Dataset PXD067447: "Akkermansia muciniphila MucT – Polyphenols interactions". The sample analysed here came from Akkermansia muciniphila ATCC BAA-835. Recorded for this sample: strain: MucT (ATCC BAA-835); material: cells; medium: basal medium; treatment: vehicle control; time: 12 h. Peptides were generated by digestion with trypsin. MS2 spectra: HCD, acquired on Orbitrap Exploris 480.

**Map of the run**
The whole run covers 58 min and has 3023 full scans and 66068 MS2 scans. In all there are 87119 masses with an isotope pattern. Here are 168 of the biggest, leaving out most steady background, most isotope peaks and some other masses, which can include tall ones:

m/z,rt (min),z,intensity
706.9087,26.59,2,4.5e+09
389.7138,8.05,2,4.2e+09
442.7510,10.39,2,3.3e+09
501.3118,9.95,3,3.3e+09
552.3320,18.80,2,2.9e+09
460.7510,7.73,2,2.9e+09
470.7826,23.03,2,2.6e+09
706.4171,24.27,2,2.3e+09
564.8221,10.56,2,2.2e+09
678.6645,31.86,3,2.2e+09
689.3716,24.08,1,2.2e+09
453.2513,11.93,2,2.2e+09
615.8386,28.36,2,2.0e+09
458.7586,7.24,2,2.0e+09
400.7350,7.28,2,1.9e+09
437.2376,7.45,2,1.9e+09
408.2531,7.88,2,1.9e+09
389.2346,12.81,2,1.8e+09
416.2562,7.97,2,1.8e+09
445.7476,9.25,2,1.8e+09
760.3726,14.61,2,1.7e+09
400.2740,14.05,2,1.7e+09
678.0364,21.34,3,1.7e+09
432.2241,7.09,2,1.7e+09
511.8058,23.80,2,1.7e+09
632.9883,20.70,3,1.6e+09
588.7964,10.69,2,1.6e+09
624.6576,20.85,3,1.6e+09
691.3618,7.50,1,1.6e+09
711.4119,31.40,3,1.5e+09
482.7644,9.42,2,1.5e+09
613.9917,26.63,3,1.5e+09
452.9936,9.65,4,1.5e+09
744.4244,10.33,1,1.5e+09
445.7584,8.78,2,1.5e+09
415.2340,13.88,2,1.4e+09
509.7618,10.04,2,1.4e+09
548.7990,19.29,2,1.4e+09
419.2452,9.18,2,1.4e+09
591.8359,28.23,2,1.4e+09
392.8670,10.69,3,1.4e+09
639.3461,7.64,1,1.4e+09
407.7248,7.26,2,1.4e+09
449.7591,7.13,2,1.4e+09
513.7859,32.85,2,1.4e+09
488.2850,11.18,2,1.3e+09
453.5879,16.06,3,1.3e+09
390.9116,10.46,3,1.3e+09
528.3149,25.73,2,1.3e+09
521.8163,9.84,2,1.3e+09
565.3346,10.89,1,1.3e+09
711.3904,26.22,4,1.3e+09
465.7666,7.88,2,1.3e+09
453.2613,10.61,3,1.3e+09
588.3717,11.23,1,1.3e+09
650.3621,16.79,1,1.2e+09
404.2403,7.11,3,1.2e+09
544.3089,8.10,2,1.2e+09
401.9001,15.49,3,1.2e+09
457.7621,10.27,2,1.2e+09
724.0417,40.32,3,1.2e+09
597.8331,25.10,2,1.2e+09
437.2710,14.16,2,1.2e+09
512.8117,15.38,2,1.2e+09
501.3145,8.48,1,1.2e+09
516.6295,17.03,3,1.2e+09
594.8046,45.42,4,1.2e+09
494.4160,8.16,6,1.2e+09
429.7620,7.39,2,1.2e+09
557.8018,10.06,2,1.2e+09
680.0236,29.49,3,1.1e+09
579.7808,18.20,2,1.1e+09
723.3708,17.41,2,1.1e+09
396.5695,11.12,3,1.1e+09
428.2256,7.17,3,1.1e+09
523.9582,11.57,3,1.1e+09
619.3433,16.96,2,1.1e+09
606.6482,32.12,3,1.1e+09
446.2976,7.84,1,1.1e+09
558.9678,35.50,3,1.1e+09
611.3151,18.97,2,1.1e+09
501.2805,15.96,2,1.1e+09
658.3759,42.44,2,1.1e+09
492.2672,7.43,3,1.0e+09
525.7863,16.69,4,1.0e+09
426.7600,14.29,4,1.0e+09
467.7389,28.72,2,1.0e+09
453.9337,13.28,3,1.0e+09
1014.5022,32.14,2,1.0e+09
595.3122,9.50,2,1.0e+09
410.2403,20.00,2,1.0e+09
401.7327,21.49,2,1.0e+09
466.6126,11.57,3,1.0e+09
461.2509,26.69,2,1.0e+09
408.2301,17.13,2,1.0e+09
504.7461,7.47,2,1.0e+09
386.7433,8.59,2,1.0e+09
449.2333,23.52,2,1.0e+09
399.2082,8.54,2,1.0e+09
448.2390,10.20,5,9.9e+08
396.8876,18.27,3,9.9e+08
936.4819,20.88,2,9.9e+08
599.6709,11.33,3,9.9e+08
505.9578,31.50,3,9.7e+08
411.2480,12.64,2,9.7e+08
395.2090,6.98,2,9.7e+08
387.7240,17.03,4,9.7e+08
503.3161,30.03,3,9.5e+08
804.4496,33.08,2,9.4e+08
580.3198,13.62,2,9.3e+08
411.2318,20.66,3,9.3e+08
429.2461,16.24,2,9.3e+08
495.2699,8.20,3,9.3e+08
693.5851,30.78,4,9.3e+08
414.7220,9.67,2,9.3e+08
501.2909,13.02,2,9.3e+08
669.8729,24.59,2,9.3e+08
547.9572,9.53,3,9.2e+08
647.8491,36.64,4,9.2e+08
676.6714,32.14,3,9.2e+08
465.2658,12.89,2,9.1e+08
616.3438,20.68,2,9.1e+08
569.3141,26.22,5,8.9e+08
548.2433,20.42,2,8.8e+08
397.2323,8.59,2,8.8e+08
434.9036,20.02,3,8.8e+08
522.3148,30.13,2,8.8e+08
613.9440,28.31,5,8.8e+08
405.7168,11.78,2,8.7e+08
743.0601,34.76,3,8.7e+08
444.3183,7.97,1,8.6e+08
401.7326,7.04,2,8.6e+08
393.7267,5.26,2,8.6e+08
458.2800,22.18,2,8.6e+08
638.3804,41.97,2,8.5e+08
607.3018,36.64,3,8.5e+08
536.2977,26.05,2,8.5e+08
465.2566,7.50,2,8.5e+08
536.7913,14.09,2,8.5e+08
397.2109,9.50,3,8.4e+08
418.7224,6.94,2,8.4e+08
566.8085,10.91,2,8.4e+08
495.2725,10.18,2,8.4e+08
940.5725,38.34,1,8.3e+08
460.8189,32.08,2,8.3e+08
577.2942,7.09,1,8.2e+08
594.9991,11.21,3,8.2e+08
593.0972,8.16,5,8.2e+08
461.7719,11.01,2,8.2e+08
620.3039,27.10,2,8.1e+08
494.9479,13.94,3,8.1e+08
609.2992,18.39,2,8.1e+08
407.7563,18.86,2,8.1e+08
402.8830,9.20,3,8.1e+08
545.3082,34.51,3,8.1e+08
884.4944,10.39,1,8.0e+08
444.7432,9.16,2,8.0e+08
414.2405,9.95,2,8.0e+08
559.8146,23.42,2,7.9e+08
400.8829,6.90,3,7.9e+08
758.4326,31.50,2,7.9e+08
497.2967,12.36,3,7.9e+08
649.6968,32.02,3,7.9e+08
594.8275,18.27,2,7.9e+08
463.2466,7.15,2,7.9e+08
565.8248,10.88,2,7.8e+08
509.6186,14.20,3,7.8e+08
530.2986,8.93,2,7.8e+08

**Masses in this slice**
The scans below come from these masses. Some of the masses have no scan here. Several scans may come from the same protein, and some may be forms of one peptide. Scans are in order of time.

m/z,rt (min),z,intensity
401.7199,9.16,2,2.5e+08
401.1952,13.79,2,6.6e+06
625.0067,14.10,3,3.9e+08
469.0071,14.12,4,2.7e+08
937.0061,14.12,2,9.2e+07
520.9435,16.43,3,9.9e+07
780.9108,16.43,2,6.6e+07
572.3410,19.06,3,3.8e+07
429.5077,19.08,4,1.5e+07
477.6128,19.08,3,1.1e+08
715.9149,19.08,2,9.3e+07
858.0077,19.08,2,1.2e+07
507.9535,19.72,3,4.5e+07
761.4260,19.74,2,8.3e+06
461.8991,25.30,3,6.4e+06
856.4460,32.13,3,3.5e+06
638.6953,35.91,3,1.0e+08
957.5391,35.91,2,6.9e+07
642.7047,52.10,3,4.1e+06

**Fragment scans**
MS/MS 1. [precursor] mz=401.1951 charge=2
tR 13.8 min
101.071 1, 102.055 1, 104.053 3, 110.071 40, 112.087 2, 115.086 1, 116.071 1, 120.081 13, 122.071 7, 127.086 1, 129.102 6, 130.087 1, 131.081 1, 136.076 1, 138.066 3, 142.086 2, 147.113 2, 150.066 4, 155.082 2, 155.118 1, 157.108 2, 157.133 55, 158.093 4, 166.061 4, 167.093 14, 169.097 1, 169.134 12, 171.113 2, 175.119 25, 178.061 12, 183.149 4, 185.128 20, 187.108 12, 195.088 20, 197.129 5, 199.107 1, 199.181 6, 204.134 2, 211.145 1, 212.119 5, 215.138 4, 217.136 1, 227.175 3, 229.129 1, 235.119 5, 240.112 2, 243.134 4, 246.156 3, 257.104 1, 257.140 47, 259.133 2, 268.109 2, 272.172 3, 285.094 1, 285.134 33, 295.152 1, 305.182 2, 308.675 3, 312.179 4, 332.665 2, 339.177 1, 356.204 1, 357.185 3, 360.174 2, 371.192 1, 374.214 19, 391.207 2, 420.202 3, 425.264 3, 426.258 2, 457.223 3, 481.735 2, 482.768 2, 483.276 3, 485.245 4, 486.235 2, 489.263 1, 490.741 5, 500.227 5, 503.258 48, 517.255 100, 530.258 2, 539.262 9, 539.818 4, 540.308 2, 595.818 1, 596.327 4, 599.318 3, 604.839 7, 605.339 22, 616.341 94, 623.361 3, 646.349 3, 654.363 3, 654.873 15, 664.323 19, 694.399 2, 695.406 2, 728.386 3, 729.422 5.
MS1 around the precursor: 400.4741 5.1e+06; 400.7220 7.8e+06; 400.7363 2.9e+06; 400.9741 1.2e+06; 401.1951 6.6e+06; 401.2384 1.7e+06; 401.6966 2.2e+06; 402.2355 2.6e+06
Best hit: HFPGMGR, fairly high
Protein: beta-N-acetylhexosaminidase (Amuc_2109, B2UPP0)
Fragment ions: [(104.053, "imm(M)"), (110.071, "imm(H)"), (112.087, "imm(R-NH3)"), (120.081, "imm(F)"), (157.108, "y1-H2O"), (158.093, "y1-NH3"), (175.119, "y1"), (257.140, "a2"), (259.133, "y5++"), (285.134, "b2"), (332.665, "y6++"), (420.202, "y4"), (500.227, "y5-NH3"), (517.255, "y5"), (664.323, "y6")]
Likely also present: ALLEQAR, 2+, precursor 400.74. Ions: b2 185.128, y2 246.156, y3 374.214, y4 503.258, y5 616.341, y6 729.422

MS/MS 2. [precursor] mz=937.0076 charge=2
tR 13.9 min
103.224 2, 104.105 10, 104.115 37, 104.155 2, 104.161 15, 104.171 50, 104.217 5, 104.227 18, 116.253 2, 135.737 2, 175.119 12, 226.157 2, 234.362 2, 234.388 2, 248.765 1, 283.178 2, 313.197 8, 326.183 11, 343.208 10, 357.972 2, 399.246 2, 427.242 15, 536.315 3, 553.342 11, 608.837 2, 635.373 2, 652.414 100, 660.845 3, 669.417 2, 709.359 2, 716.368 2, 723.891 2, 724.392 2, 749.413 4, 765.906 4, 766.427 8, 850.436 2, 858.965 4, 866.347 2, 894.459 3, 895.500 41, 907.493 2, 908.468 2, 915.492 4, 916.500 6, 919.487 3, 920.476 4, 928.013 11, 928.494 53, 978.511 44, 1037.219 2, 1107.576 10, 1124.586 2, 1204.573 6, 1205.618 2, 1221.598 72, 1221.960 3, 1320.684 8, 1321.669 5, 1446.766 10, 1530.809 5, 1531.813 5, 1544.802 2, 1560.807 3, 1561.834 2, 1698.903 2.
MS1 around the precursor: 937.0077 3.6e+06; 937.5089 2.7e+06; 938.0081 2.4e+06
Best hit: VGRNPKNPDQDVPIPAR, high
Protein: Histone family protein DNA-binding protein (Amuc_0281, B2UMR7)
Fragment ions: [(175.119, "y1"), (226.157, "internal PK"), (313.197, "b3"), (326.183, "y3-NH3"), (343.208, "y3"), (399.246, "a4"), (427.242, "b4"), (536.315, "y5-NH3"), (553.342, "y5"), (635.373, "b6-NH3"), (652.414, "y6"), (660.845, "b12++"), (709.359, "b13++"), (723.891, "y13++"), (724.392, "y13++ 13C"), (749.413, "b7-NH3"), (765.906, "b14++"), (766.427, "b7"), (850.436, "y15-NH3++"), (858.965, "y15++"), (895.500, "y8"), (928.013, "parent-H2O++"), (928.494, "parent-NH3++"), (978.511, "b9"), (1107.576, "y10"), (1204.573, "b11-NH3"), (1221.598, "b11"), (1320.684, "b12"), (1446.766, "y13"), (1530.809, "b14"), (1531.813, "b14 13C"), (1560.807, "y14"), (1698.903, "b16")]

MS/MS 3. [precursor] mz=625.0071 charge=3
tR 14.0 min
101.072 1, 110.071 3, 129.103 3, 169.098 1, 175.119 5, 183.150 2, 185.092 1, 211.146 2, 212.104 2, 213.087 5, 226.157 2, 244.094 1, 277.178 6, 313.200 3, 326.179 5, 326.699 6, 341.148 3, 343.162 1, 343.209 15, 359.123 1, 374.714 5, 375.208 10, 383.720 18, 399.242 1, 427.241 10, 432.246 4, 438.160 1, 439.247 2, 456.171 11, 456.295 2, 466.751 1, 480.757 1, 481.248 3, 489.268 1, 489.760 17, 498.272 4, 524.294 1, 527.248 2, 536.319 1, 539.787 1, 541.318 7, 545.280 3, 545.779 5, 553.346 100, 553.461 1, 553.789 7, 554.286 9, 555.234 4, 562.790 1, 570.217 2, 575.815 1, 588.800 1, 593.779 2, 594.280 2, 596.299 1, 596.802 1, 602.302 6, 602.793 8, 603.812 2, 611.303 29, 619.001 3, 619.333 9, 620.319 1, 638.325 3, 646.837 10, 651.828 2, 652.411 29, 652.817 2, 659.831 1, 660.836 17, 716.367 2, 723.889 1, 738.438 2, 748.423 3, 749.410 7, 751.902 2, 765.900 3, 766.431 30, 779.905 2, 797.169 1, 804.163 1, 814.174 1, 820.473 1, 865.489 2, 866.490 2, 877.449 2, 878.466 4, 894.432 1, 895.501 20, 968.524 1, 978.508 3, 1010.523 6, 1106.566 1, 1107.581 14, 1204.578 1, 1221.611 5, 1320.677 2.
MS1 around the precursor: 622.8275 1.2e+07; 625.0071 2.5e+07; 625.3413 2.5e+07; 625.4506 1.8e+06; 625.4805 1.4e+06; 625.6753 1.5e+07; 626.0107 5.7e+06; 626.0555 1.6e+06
The same neutral mass as scan 2, at another charge and at about the same time. Recurring here: that scan's b14++, y1, y3, y5, y6, y8, y10 and y13++.
Best hit: VGRNPKNPDQDVPIPAR, high
Protein: Histone family protein DNA-binding protein (Amuc_0281, B2UMR7)
Fragment ions: [(101.072, "imm(Q)"), (129.103, "a2"), (169.098, "internal PA"), (175.119, "y1"), (183.150, "internal PI-CO"), (185.092, "internal PD-CO"), (211.146, "internal PI"), (212.104, "internal NP"), (213.087, "internal PD"), (226.157, "internal PK"), (244.094, "internal DQ"), (277.178, "y5++"), (313.200, "b3"), (326.179, "y3-NH3"), (326.699, "b6++"), (341.148, "internal PDQ"), (343.162, "internal QDV"), (343.209, "y3"), (374.714, "b7-H2O++"), (375.208, "b7-NH3++"), (383.720, "b7++"), (427.241, "b4"), (432.246, "b8++"), (439.247, "y8-H2O++"), (456.171, "internal PDQD"), (456.295, "y4"), (480.757, "b9-H2O++"), (481.248, "b9-NH3++"), (489.760, "b9++"), (524.294, "b5"), (536.319, "y5-NH3"), (545.280, "b10-NH3++"), (545.779, "y10-NH3++"), (553.346, "y5"), (553.789, "b10++"), (554.286, "b10++ 13C"), (602.302, "b11-H2O++"), (602.793, "b11-NH3++"), (611.303, "b11++"), (619.001, "parent-H2O+++"), (619.333, "parent-NH3+++"), (651.828, "b12-H2O++"), (652.411, "y6"), (660.836, "b12++"), (723.889, "y13++"), (738.438, "a7"), (748.423, "b7-H2O"), (749.410, "b7-NH3"), (765.900, "b14++"), (766.431, "b7"), (878.466, "y8-NH3"), (895.501, "y8"), (978.508, "b9"), (1010.523, "y9"), (1106.566, "b10"), (1107.581, "y10"), (1204.578, "b11-NH3"), (1320.677, "b12")]

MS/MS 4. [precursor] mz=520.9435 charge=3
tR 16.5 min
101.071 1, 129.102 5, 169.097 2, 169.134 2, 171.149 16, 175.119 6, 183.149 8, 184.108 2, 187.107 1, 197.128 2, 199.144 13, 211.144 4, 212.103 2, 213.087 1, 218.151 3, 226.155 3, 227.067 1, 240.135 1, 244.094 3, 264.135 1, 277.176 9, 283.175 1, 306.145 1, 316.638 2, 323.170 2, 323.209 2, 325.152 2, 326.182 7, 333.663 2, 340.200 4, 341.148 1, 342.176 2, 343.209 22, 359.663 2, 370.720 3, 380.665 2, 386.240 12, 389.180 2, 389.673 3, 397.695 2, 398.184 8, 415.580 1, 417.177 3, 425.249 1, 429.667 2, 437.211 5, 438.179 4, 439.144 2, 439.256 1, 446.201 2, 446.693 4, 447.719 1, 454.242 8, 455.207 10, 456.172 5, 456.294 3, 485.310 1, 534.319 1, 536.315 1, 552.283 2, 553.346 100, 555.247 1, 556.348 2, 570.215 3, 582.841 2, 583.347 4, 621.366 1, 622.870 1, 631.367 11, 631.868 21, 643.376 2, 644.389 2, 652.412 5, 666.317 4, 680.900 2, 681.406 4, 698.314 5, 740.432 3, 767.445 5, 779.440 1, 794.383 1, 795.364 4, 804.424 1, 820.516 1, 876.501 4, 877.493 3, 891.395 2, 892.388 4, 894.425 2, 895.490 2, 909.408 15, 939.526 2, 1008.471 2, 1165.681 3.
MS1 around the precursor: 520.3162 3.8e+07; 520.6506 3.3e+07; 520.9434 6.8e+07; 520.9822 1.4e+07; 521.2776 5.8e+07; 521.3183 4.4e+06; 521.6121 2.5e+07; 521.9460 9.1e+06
Against scan 3, the neutral mass is about 312.19 Da lighter. Recurring here: that scan's y1, y3, y4, y5, y5++, y6 and y8. Shifted by that mass, divided by the ion's charge: scan 3's b5 to 212.103 (b2 here), b7 to 454.242 (b4 here), b9 to 666.317 (b6 here), b9++ to 333.663 (b6++ here), b10 to 794.383 (b7 here).
Best hit: NPKNPDQDVPIPAR, high
Protein: Histone family protein DNA-binding protein (Amuc_0281, B2UMR7)
Fragment ions: [(101.071, "imm(Q)"), (169.097, "internal PA"), (169.134, "internal VP-CO"), (175.119, "y1"), (183.149, "internal PI-CO"), (184.108, "a2"), (197.128, "internal VP"), (211.144, "internal PI"), (212.103, "b2"), (213.087, "internal PD"), (226.155, "internal PK"), (244.094, "internal DQ"), (277.176, "y5++"), (323.170, "b3-NH3"), (325.152, "b6-NH3++"), (326.182, "y3-NH3"), (333.663, "b6++"), (340.200, "b3"), (341.148, "internal PDQ"), (343.209, "y3"), (389.180, "b7-NH3++"), (397.695, "b7++"), (437.211, "b4-NH3"), (439.256, "y8-H2O++"), (446.201, "b8-H2O++"), (446.693, "b8-NH3++"), (454.242, "b4"), (455.207, "b8++"), (456.172, "internal PDQD"), (456.294, "y4"), (536.315, "y5-NH3"), (553.346, "y5"), (652.412, "y6"), (666.317, "b6"), (767.445, "y7"), (794.383, "b7"), (877.493, "y8-H2O"), (891.395, "b8-H2O"), (892.388, "b8-NH3"), (895.490, "y8"), (909.408, "b8"), (1008.471, "b9")]
Likely also present: VVVPPKGAAPSAVPAAK, 3+, precursor 520.32. Ions: b2 199.144, y2 218.151, y4 386.240, y5 485.310, y6 556.348, y7 643.376, y8 740.432, y11 939.526

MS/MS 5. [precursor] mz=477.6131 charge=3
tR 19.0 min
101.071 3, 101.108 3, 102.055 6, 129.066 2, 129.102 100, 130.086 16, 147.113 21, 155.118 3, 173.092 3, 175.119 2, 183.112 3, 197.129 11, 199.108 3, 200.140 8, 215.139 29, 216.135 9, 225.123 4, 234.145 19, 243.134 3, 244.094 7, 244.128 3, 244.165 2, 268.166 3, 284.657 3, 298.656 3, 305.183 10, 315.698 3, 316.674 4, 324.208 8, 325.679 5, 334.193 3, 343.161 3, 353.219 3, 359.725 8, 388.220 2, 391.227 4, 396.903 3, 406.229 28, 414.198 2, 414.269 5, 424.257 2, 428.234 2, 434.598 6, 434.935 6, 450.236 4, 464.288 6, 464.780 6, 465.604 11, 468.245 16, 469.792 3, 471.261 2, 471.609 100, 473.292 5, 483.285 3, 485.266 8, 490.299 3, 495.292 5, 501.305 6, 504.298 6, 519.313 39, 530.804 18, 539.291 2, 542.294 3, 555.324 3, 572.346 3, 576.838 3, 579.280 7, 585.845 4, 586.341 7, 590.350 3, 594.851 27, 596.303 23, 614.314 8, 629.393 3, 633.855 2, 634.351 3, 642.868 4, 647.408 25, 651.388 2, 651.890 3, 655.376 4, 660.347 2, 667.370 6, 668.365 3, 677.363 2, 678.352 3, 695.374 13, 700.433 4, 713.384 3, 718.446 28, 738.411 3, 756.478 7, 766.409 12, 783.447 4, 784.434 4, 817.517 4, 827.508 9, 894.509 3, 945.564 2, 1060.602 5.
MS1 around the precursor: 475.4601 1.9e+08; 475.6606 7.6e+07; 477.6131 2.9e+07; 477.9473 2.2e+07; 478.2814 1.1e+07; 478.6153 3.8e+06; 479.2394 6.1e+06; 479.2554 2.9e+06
Best hit: ELKDQVAKLTASK, high
Protein: Histone family protein DNA-binding protein (Amuc_0281, B2UMR7)
Fragment ions: [(101.071, "imm(Q)"), (101.108, "imm(K)"), (102.055, "a1"), (129.102, "y1-H2O"), (130.086, "y1-NH3"), (147.113, "y1"), (173.092, "internal TA"), (200.140, "internal AK"), (215.139, "a2"), (216.135, "y2-H2O"), (225.123, "b2-H2O"), (234.145, "y2"), (243.134, "b2"), (244.094, "internal DQ"), (244.128, "internal KD"), (298.656, "b5-H2O++"), (305.183, "y3"), (315.698, "y6-NH3++"), (324.208, "y6++"), (343.161, "internal DQV"), (353.219, "b3-H2O"), (359.725, "y7++"), (388.220, "y4-H2O"), (396.903, "y11+++"), (406.229, "y4"), (414.198, "internal DQVA"), (414.269, "internal AKLT"), (434.598, "y12+++"), (434.935, "y12+++ 13C"), (464.288, "y9-H2O++"), (464.780, "y9-NH3++"), (468.245, "b4-H2O"), (471.609, "parent-H2O+++"), (473.292, "y9++"), (501.305, "y5-H2O"), (504.298, "b9-H2O++"), (519.313, "y5"), (530.804, "y10++"), (585.845, "y11-H2O++"), (586.341, "y11-NH3++"), (594.851, "y11++"), (596.303, "b5-H2O"), (614.314, "b5"), (629.393, "y6-H2O"), (633.855, "b12-H2O++"), (634.351, "b12-NH3++"), (642.868, "b12++"), (647.408, "y6"), (651.388, "y12++"), (651.890, "y12++ 13C"), (695.374, "b6-H2O"), (700.433, "y7-H2O"), (713.384, "b6"), (718.446, "y7"), (766.409, "b7-H2O"), (817.517, "y8"), (894.509, "b8-H2O"), (945.564, "y9"), (1060.602, "y10")]

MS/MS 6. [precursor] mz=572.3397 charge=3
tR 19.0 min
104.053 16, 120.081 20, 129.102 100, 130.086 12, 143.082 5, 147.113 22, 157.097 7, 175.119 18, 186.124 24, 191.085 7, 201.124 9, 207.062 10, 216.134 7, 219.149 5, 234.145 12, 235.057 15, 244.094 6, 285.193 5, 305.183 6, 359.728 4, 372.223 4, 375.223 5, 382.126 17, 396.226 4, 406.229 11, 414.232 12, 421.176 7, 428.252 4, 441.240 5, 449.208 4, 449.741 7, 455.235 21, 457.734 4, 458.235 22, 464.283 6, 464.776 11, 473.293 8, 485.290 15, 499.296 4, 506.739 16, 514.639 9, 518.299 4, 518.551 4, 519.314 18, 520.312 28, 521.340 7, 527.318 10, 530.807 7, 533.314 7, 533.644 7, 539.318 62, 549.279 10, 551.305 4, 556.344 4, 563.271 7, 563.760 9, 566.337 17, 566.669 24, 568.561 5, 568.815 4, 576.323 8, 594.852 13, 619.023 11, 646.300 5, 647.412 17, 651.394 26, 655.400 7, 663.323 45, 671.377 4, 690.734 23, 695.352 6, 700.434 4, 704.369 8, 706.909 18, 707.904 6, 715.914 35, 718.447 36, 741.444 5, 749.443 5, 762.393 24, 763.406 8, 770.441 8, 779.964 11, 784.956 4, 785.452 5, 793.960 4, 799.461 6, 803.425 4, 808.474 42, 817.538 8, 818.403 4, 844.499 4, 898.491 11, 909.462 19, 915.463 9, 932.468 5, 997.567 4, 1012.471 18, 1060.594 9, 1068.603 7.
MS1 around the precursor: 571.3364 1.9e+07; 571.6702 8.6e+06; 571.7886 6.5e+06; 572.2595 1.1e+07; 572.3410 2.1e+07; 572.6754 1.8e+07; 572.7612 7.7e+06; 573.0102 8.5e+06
Relative to scan 5, the neutral mass is about 284.18 Da heavier. Recurring here: scan 5's y6, y7, y7++, y9++, y10, y10++, y11++ and y12++. Shifted by that mass, divided by the ion's charge: scan 5's b2 to 527.318 (b5 here), b5 to 898.491 (b8 here), b6 to 997.567 (b9 here), b12++ to 784.956 (b15++ here).
Best hit: VGKELKDQVAKLTASK, high
Protein: Histone family protein DNA-binding protein (Amuc_0281, B2UMR7)
Fragment ions: [(129.102, "a2"), (130.086, "y1-NH3"), (147.113, "y1"), (157.097, "b2"), (186.124, "internal GK"), (216.134, "y2-H2O"), (234.145, "y2"), (244.094, "internal DQ"), (285.193, "b3"), (305.183, "y3"), (359.728, "y7++"), (396.226, "b4-H2O"), (406.229, "y4"), (414.232, "b4"), (428.252, "internal GKEL"), (441.240, "b8-NH3++"), (464.283, "y9-H2O++"), (464.776, "y9-NH3++"), (473.293, "y9++"), (499.296, "b9++"), (519.314, "y5"), (520.312, "y14+++"), (527.318, "b5"), (530.807, "y10++"), (539.318, "y15+++"), (566.337, "parent-H2O+++"), (566.669, "parent-NH3+++"), (594.852, "y11++"), (647.412, "y6"), (651.394, "y12++"), (655.400, "b12++"), (700.434, "y7-H2O"), (706.909, "y13-H2O++"), (715.914, "y13++"), (718.447, "y7"), (741.444, "b14++"), (770.441, "b7"), (779.964, "y14++"), (784.956, "b15++"), (785.452, "b15++ 13C"), (799.461, "y15-H2O++"), (808.474, "y15++"), (898.491, "b8"), (997.567, "b9"), (1060.594, "y10"), (1068.603, "b10")]
Likely also present: MCFVNKMDR, 2+, precursor 572.26. Ions: y1 175.119, b2 235.057, b3 382.126, y4 549.279, y5 663.323, y6 762.393, y7 909.462, y8 1012.471

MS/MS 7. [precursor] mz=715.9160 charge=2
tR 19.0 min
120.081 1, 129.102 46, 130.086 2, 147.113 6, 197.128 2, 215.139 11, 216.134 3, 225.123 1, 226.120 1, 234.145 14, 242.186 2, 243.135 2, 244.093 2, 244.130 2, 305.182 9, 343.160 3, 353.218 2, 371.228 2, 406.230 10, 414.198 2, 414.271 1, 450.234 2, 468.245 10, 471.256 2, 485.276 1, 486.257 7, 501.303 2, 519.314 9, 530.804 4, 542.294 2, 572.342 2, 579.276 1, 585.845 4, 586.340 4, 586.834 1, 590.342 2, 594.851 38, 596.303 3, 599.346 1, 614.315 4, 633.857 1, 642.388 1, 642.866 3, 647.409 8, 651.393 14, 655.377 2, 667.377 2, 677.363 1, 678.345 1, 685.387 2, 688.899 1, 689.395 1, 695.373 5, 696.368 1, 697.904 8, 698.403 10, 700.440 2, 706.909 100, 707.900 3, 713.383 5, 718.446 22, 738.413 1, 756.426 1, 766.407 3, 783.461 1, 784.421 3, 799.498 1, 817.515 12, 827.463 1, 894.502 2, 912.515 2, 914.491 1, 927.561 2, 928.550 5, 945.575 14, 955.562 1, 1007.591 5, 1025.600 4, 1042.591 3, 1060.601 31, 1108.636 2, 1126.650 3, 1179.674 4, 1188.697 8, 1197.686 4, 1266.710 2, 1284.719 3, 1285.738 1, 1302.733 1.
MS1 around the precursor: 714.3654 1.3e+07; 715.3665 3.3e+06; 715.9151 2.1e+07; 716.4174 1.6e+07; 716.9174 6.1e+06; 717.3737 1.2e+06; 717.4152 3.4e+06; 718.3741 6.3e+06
Same neutral mass as scan 5, in a different charge state and at about the same time. Shared peaks include scan 5's y6, y7, y8, y9, y10, y10++, y11++ and y12++.
Best hit: ELKDQVAKLTASK, high
Protein: Histone family protein DNA-binding protein (Amuc_0281, B2UMR7)
Fragment ions: [(129.102, "y1-H2O"), (130.086, "y1-NH3"), (147.113, "y1"), (215.139, "a2"), (216.134, "y2-H2O"), (225.123, "b2-H2O"), (234.145, "y2"), (242.186, "internal LK"), (243.135, "b2"), (244.093, "internal DQ"), (244.130, "internal KD"), (305.182, "y3"), (343.160, "internal DQV"), (353.218, "b3-H2O"), (371.228, "b3"), (406.230, "y4"), (414.198, "internal DQVA"), (414.271, "internal AKLT"), (468.245, "b4-H2O"), (471.256, "internal KDQV"), (485.276, "internal LKDQ"), (486.257, "b4"), (501.303, "y5-H2O"), (519.314, "y5"), (530.804, "y10++"), (585.845, "y11-H2O++"), (586.340, "y11-NH3++"), (590.342, "b11-H2O++"), (594.851, "y11++"), (596.303, "b5-H2O"), (599.346, "b11++"), (614.315, "b5"), (633.857, "b12-H2O++"), (642.388, "y12-H2O++"), (642.866, "b12++"), (647.409, "y6"), (651.393, "y12++"), (685.387, "a6"), (695.373, "b6-H2O"), (700.440, "y7-H2O"), (706.909, "parent-H2O++"), (713.383, "b6"), (718.446, "y7"), (756.426, "a7"), (766.407, "b7-H2O"), (784.421, "b7"), (799.498, "y8-H2O"), (817.515, "y8"), (894.502, "b8-H2O"), (912.515, "b8"), (927.561, "y9-H2O"), (928.550, "y9-NH3"), (945.575, "y9"), (1007.591, "b9-H2O"), (1025.600, "b9"), (1042.591, "y10-H2O"), (1060.601, "y10"), (1108.636, "b10-H2O"), (1126.650, "b10"), (1179.674, "b11-H2O"), (1188.697, "y11"), (1197.686, "b11"), (1266.710, "b12-H2O"), (1284.719, "b12")]

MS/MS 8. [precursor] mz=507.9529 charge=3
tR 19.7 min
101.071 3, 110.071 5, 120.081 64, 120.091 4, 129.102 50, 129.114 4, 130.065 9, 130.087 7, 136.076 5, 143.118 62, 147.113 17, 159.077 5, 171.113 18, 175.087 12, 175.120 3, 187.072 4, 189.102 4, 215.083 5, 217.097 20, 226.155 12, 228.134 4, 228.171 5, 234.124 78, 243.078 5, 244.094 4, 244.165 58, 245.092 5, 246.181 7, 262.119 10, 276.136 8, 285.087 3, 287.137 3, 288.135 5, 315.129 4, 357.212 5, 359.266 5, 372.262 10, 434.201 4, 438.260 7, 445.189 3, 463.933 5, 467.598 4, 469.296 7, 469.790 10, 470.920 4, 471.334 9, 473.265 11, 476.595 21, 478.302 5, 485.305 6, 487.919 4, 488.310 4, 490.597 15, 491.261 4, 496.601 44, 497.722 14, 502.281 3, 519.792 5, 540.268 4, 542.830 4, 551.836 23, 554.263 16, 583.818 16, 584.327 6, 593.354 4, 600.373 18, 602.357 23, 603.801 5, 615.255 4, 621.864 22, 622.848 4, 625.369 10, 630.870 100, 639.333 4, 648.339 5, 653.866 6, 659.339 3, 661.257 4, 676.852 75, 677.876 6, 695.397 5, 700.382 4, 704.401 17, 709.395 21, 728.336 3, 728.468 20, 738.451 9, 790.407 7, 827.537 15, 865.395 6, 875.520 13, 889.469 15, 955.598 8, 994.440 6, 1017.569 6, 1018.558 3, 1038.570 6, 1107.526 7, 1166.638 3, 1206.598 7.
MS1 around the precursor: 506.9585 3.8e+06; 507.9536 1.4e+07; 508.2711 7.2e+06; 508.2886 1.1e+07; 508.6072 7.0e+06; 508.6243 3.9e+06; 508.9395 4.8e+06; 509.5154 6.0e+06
Best hit: NFGTFQVKEVKPK, high
Protein: Histone family protein DNA-binding protein (Amuc_0281, B2UMR7)
Fragment ions: [(101.071, "imm(Q)"), (120.081, "imm(F)"), (129.102, "y1-H2O"), (130.087, "y1-NH3"), (147.113, "y1"), (159.077, "internal GT"), (226.155, "y2-H2O"), (228.171, "internal VK"), (234.124, "a2"), (244.165, "y2"), (245.092, "b2-NH3"), (262.119, "b2"), (276.136, "internal FQ"), (357.212, "internal VKE"), (372.262, "y3"), (434.201, "internal GTFQ"), (469.296, "y8-H2O++"), (469.790, "y8-NH3++"), (471.334, "y4"), (478.302, "y8++"), (502.281, "parent-NH3+++"), (542.830, "y9-H2O++"), (551.836, "y9++"), (593.354, "y10-H2O++"), (600.373, "y5"), (602.357, "y10++"), (621.864, "y11-H2O++"), (630.870, "y11++"), (695.397, "y12-H2O++"), (704.401, "y12++"), (728.468, "y6"), (827.537, "y7"), (955.598, "y8")]
Likely also present: AVGEGAYHLHELVK, 3+, precursor 508.27. Ions: b2 171.113, b3 228.134, y2 246.181, y3 359.266, y4 488.310, y5 625.369, y6 738.451, y8 1038.570, y10 1166.638

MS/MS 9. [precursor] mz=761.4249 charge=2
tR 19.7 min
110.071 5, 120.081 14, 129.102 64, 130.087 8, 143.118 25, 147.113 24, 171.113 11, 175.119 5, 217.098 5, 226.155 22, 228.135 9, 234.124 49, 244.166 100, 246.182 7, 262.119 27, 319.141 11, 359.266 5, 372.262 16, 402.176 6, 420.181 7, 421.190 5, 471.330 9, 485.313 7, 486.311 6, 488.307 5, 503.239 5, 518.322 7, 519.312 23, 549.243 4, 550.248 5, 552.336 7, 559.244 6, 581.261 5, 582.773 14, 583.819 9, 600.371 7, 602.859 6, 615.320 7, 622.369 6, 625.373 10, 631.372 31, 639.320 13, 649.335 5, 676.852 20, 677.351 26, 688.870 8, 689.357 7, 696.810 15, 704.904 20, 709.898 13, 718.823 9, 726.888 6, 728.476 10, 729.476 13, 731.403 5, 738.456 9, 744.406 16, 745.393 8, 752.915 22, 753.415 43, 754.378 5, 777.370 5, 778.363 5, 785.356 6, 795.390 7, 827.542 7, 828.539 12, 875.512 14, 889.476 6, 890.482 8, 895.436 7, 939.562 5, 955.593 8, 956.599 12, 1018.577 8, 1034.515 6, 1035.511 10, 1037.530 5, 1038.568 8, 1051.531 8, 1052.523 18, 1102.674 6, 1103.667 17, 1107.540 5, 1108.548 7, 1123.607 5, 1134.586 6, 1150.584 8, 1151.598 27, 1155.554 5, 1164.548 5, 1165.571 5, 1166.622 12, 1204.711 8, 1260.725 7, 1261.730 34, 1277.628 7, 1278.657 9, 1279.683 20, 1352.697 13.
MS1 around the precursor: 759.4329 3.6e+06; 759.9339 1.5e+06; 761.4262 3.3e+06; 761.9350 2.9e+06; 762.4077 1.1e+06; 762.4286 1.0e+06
The same neutral mass as scan 8, in a different charge state and at about the same time. Recurring here: that scan's y1, y2, y3, y4, y5, y6, y7 and y8.
Best hit: NFGTFQVKEVKPK, high
Protein: Histone family protein DNA-binding protein (Amuc_0281, B2UMR7)
Fragment ions: [(120.081, "imm(F)"), (129.102, "y1-H2O"), (130.087, "y1-NH3"), (147.113, "y1"), (226.155, "y2-H2O"), (234.124, "a2"), (244.166, "y2"), (262.119, "b2"), (319.141, "b3"), (372.262, "y3"), (402.176, "b4-H2O"), (471.330, "y4"), (549.243, "b5-H2O"), (600.371, "y5"), (728.476, "y6"), (752.915, "parent-NH3++"), (827.542, "y7"), (955.593, "y8"), (1051.531, "b9"), (1102.674, "y9"), (1150.584, "b10"), (1260.725, "y11")]

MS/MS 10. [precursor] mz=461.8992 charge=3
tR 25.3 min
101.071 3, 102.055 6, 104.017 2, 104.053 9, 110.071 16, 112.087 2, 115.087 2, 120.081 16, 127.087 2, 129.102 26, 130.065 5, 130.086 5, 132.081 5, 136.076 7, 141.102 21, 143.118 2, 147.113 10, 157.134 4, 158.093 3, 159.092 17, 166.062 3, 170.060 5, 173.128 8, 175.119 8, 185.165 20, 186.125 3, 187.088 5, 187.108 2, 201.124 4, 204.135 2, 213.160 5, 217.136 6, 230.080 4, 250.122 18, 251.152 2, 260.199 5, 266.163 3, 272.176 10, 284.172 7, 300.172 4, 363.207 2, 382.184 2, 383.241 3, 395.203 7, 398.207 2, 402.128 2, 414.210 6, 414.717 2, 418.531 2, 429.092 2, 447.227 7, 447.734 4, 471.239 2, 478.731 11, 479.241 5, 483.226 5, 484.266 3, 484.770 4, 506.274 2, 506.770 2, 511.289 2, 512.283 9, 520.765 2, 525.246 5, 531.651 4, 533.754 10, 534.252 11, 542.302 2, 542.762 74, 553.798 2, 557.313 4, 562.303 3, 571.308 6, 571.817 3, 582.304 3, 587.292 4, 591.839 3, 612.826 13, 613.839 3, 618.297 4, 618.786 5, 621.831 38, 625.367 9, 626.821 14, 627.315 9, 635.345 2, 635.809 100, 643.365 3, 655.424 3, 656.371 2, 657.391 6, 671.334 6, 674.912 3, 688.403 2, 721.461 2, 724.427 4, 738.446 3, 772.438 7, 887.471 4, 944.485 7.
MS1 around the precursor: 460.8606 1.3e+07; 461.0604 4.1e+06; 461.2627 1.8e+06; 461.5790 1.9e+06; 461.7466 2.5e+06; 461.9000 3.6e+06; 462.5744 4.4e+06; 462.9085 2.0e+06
Best hit: LWQERFEGYR, high
Protein: ABC transporter related (Amuc_0361, B2UMZ4)
Fragment ions: [(101.071, "imm(Q)"), (102.055, "imm(E)"), (112.087, "imm(R-NH3)"), (120.081, "imm(F)"), (136.076, "imm(Y)"), (158.093, "y1-NH3"), (159.092, "imm(W)"), (175.119, "y1"), (272.176, "a2"), (300.172, "b2"), (395.203, "y3"), (414.210, "y6++"), (478.731, "y7++"), (533.754, "y8-H2O++"), (534.252, "y8-NH3++"), (542.762, "y8++"), (635.809, "y9++")]

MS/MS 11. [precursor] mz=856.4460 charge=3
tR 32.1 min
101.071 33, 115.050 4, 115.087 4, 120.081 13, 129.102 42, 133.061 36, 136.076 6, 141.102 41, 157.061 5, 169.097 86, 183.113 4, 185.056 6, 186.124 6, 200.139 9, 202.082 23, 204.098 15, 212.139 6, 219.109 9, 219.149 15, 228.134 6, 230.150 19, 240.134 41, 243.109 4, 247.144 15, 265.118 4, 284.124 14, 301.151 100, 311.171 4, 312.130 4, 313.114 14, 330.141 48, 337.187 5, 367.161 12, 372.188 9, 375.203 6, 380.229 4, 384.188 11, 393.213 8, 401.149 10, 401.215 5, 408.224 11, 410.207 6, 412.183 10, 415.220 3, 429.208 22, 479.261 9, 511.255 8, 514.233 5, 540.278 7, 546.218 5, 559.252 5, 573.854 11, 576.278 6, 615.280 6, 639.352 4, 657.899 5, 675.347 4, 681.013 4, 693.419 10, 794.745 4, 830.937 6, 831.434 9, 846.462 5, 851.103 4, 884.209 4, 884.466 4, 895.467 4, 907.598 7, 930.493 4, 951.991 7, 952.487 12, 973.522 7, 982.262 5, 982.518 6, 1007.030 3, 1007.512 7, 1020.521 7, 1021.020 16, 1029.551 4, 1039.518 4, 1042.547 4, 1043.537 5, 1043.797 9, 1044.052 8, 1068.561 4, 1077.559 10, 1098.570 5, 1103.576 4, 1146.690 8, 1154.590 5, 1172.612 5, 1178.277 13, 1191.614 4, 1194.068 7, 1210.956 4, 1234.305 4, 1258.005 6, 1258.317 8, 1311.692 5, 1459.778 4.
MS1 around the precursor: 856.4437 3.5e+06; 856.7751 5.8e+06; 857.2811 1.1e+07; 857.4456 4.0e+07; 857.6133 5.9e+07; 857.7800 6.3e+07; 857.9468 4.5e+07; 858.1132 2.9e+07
Best hit: unidentified

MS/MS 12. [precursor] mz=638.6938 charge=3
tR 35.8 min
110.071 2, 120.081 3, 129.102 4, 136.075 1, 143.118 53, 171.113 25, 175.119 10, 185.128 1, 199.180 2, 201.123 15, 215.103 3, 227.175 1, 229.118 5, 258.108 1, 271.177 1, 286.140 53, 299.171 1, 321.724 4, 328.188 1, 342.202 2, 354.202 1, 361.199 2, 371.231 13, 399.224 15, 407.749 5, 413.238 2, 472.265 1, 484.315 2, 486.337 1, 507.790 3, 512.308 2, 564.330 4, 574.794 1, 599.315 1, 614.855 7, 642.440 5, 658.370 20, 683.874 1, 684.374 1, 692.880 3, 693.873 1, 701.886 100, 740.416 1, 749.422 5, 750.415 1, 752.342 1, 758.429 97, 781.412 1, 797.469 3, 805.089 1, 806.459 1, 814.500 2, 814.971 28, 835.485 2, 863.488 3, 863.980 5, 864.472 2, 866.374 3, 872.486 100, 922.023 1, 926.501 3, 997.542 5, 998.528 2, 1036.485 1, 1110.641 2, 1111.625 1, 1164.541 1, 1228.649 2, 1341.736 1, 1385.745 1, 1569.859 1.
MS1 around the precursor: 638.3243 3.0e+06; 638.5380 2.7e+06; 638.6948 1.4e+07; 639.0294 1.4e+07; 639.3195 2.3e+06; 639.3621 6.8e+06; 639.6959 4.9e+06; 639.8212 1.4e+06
Best hit: AVDIISSTLAEGDRVVIR, high
Protein: Histone family protein DNA-binding protein (Amuc_0281, B2UMR7)
Fragment ions: [(143.118, "a2"), (171.113, "b2"), (175.119, "y1"), (185.128, "internal LA"), (199.180, "internal II-CO"), (201.123, "internal IS"), (215.103, "internal VD"), (227.175, "internal II"), (229.118, "internal DI"), (258.108, "internal AEG"), (271.177, "y2-NH3"), (286.140, "b3"), (321.724, "y5++"), (328.188, "internal VDI"), (342.202, "internal DII"), (371.231, "a4"), (399.224, "b4"), (407.749, "y7++"), (472.265, "y8++"), (484.315, "a5"), (486.337, "y4"), (507.790, "y9++"), (512.308, "b5"), (564.330, "y10++"), (614.855, "y11++"), (642.440, "y5"), (658.370, "y12++"), (692.880, "y13-H2O++"), (701.886, "y13++"), (749.422, "y14-H2O++"), (758.429, "y14++"), (797.469, "y7-NH3"), (806.459, "y15-NH3++"), (814.971, "y15++"), (872.486, "y16++"), (922.023, "y17++"), (926.501, "y8-NH3"), (997.542, "y9-NH3"), (1385.745, "y13-NH3")]

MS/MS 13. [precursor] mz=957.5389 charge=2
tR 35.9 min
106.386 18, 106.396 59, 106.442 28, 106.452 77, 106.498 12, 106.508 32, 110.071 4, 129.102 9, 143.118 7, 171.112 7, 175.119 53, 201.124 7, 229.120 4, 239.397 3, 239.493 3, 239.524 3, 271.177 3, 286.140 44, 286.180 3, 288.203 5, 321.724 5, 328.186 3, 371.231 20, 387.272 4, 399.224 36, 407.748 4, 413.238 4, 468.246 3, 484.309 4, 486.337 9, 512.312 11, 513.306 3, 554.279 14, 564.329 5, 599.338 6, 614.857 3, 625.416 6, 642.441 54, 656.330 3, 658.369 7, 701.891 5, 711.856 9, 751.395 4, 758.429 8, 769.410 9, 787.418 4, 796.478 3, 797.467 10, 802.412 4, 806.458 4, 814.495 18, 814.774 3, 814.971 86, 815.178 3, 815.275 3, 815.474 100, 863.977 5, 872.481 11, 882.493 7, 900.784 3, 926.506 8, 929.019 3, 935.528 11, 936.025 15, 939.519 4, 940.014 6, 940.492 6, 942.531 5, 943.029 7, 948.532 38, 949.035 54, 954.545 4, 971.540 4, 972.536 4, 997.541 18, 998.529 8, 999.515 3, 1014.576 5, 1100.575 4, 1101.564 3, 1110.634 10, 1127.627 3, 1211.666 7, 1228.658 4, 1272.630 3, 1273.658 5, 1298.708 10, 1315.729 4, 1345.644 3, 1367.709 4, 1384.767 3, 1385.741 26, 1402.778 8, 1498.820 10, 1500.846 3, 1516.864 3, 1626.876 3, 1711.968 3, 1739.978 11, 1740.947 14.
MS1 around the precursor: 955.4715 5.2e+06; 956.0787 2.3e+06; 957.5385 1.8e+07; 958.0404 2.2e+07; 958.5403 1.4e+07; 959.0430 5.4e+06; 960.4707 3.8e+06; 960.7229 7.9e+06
The same neutral mass as scan 12, in a different charge state and at about the same time. The peaks in common include scan 12's y5, y10++, y11++, y12++, y13++, y14++, y15++ and y16++.
Best hit: AVDIISSTLAEGDRVVIR, high
Protein: Histone family protein DNA-binding protein (Amuc_0281, B2UMR7)
Fragment ions: [(143.118, "a2"), (171.112, "b2"), (175.119, "y1"), (201.124, "internal IS"), (229.120, "internal DI"), (271.177, "y2-NH3"), (286.140, "b3"), (288.203, "y2"), (328.186, "internal VDI"), (371.231, "a4"), (387.272, "y3"), (399.224, "b4"), (484.309, "a5"), (486.337, "y4"), (512.312, "b5"), (564.329, "y10++"), (599.338, "b6"), (614.857, "y11++"), (625.416, "y5-NH3"), (642.441, "y5"), (658.369, "y12++"), (701.891, "y13++"), (758.429, "y14++"), (769.410, "b8-H2O"), (787.418, "b8"), (796.478, "y7-H2O"), (797.467, "y7-NH3"), (806.458, "y15-NH3++"), (814.495, "y7"), (814.971, "y15++"), (815.474, "y15++ 13C"), (863.977, "y16-NH3++"), (872.481, "y16++"), (882.493, "b9-H2O"), (926.506, "y8-NH3"), (948.532, "parent-H2O++"), (949.035, "parent-NH3++"), (971.540, "b10"), (972.536, "b10 13C"), (997.541, "y9-NH3"), (1014.576, "y9"), (1100.575, "b11"), (1110.634, "y10-NH3"), (1211.666, "y11-NH3"), (1272.630, "b13"), (1298.708, "y12-NH3"), (1315.729, "y12"), (1384.767, "y13-H2O"), (1385.741, "y13-NH3"), (1402.778, "y13"), (1498.820, "y14-NH3"), (1626.876, "b16"), (1711.968, "a17"), (1739.978, "b17")]

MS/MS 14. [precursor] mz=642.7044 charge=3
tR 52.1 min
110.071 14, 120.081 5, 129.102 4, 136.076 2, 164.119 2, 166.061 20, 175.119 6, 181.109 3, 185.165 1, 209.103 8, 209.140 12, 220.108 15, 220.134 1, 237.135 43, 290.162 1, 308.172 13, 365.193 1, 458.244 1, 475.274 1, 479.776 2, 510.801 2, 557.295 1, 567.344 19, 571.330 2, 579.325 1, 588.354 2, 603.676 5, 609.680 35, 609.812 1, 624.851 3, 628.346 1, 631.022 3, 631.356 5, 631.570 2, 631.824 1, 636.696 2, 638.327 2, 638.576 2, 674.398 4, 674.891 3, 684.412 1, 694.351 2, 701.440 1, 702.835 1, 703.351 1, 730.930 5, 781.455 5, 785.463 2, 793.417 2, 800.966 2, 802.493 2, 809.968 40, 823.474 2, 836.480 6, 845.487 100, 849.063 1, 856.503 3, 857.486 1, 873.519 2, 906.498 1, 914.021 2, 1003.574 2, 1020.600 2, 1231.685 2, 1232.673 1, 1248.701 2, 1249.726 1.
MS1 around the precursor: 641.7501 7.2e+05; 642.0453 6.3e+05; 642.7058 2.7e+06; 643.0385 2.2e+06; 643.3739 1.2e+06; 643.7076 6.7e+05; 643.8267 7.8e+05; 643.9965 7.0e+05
Best hit: VHAGTLVDLFATILSGRR, high
Protein: ABC transporter related (Amuc_0361, B2UMZ4)
Fragment ions: [(110.071, "imm(H)"), (120.081, "imm(F)"), (175.119, "y1"), (181.109, "internal HA-CO"), (209.103, "internal HA"), (209.140, "a2"), (237.135, "b2"), (290.162, "b6++"), (308.172, "b3"), (365.193, "b4"), (458.244, "y4-NH3"), (475.274, "y4"), (510.801, "y9++"), (567.344, "y10++"), (571.330, "y5-NH3"), (579.325, "b6"), (588.354, "y5"), (609.680, "y17+++"), (624.851, "y11++"), (636.696, "parent-H2O+++"), (674.398, "y12++"), (684.412, "y6-NH3"), (701.440, "y6"), (730.930, "y13++"), (781.455, "y14++"), (785.463, "y7-NH3"), (793.417, "b8"), (800.966, "y15-H2O++"), (802.493, "y7"), (809.968, "y15++"), (836.480, "y16-H2O++"), (845.487, "y16++"), (856.503, "y8-NH3"), (873.519, "y8"), (906.498, "b9"), (914.021, "y17++"), (1003.574, "y9-NH3"), (1020.600, "y9"), (1231.685, "y11-NH3"), (1248.701, "y11")]

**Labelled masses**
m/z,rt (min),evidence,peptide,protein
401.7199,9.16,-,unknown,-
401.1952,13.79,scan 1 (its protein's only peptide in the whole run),HFPGMGR,beta-N-acetylhexosaminidase (B2UPP0) (rests on one peptide)
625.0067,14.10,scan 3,VGRNPKNPDQDVPIPAR,Histone family protein DNA-binding protein (B2UMR7)
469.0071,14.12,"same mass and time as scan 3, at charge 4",VGRNPKNPDQDVPIPAR,Histone family protein DNA-binding protein (B2UMR7)
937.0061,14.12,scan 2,VGRNPKNPDQDVPIPAR,Histone family protein DNA-binding protein (B2UMR7)
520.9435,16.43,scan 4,NPKNPDQDVPIPAR,Histone family protein DNA-binding protein (B2UMR7)
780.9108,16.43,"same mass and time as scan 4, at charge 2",NPKNPDQDVPIPAR,Histone family protein DNA-binding protein (B2UMR7)
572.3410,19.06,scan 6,VGKELKDQVAKLTASK,Histone family protein DNA-binding protein (B2UMR7)
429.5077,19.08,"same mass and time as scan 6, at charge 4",VGKELKDQVAKLTASK,Histone family protein DNA-binding protein (B2UMR7)
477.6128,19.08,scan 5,ELKDQVAKLTASK,Histone family protein DNA-binding protein (B2UMR7)
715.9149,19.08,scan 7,ELKDQVAKLTASK,Histone family protein DNA-binding protein (B2UMR7)
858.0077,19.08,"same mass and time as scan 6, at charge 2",VGKELKDQVAKLTASK,Histone family protein DNA-binding protein (B2UMR7)
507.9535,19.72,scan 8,NFGTFQVKEVKPK,Histone family protein DNA-binding protein (B2UMR7)
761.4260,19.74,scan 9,NFGTFQVKEVKPK,Histone family protein DNA-binding protein (B2UMR7)
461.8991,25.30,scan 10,LWQERFEGYR,ABC transporter related (B2UMZ4)
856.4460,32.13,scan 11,unknown,-
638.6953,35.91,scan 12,AVDIISSTLAEGDRVVIR,Histone family protein DNA-binding protein (B2UMR7)
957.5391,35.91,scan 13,AVDIISSTLAEGDRVVIR,Histone family protein DNA-binding protein (B2UMR7)
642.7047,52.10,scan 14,VHAGTLVDLFATILSGRR,ABC transporter related (B2UMZ4)

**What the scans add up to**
- Scans 2, 3, 4, 5, 6, 7, 8, 9, 12 and 13: 6 peptides of Histone family protein DNA-binding protein (Amuc_0281, B2UMR7). These scans cover residues 32-79 and 86-101 of its 101 residues.
- Scans 10 and 14: 2 peptides of ABC transporter related (Amuc_0361, B2UMZ4). These scans cover residues 55-72 and 737-746 of its 1194 residues.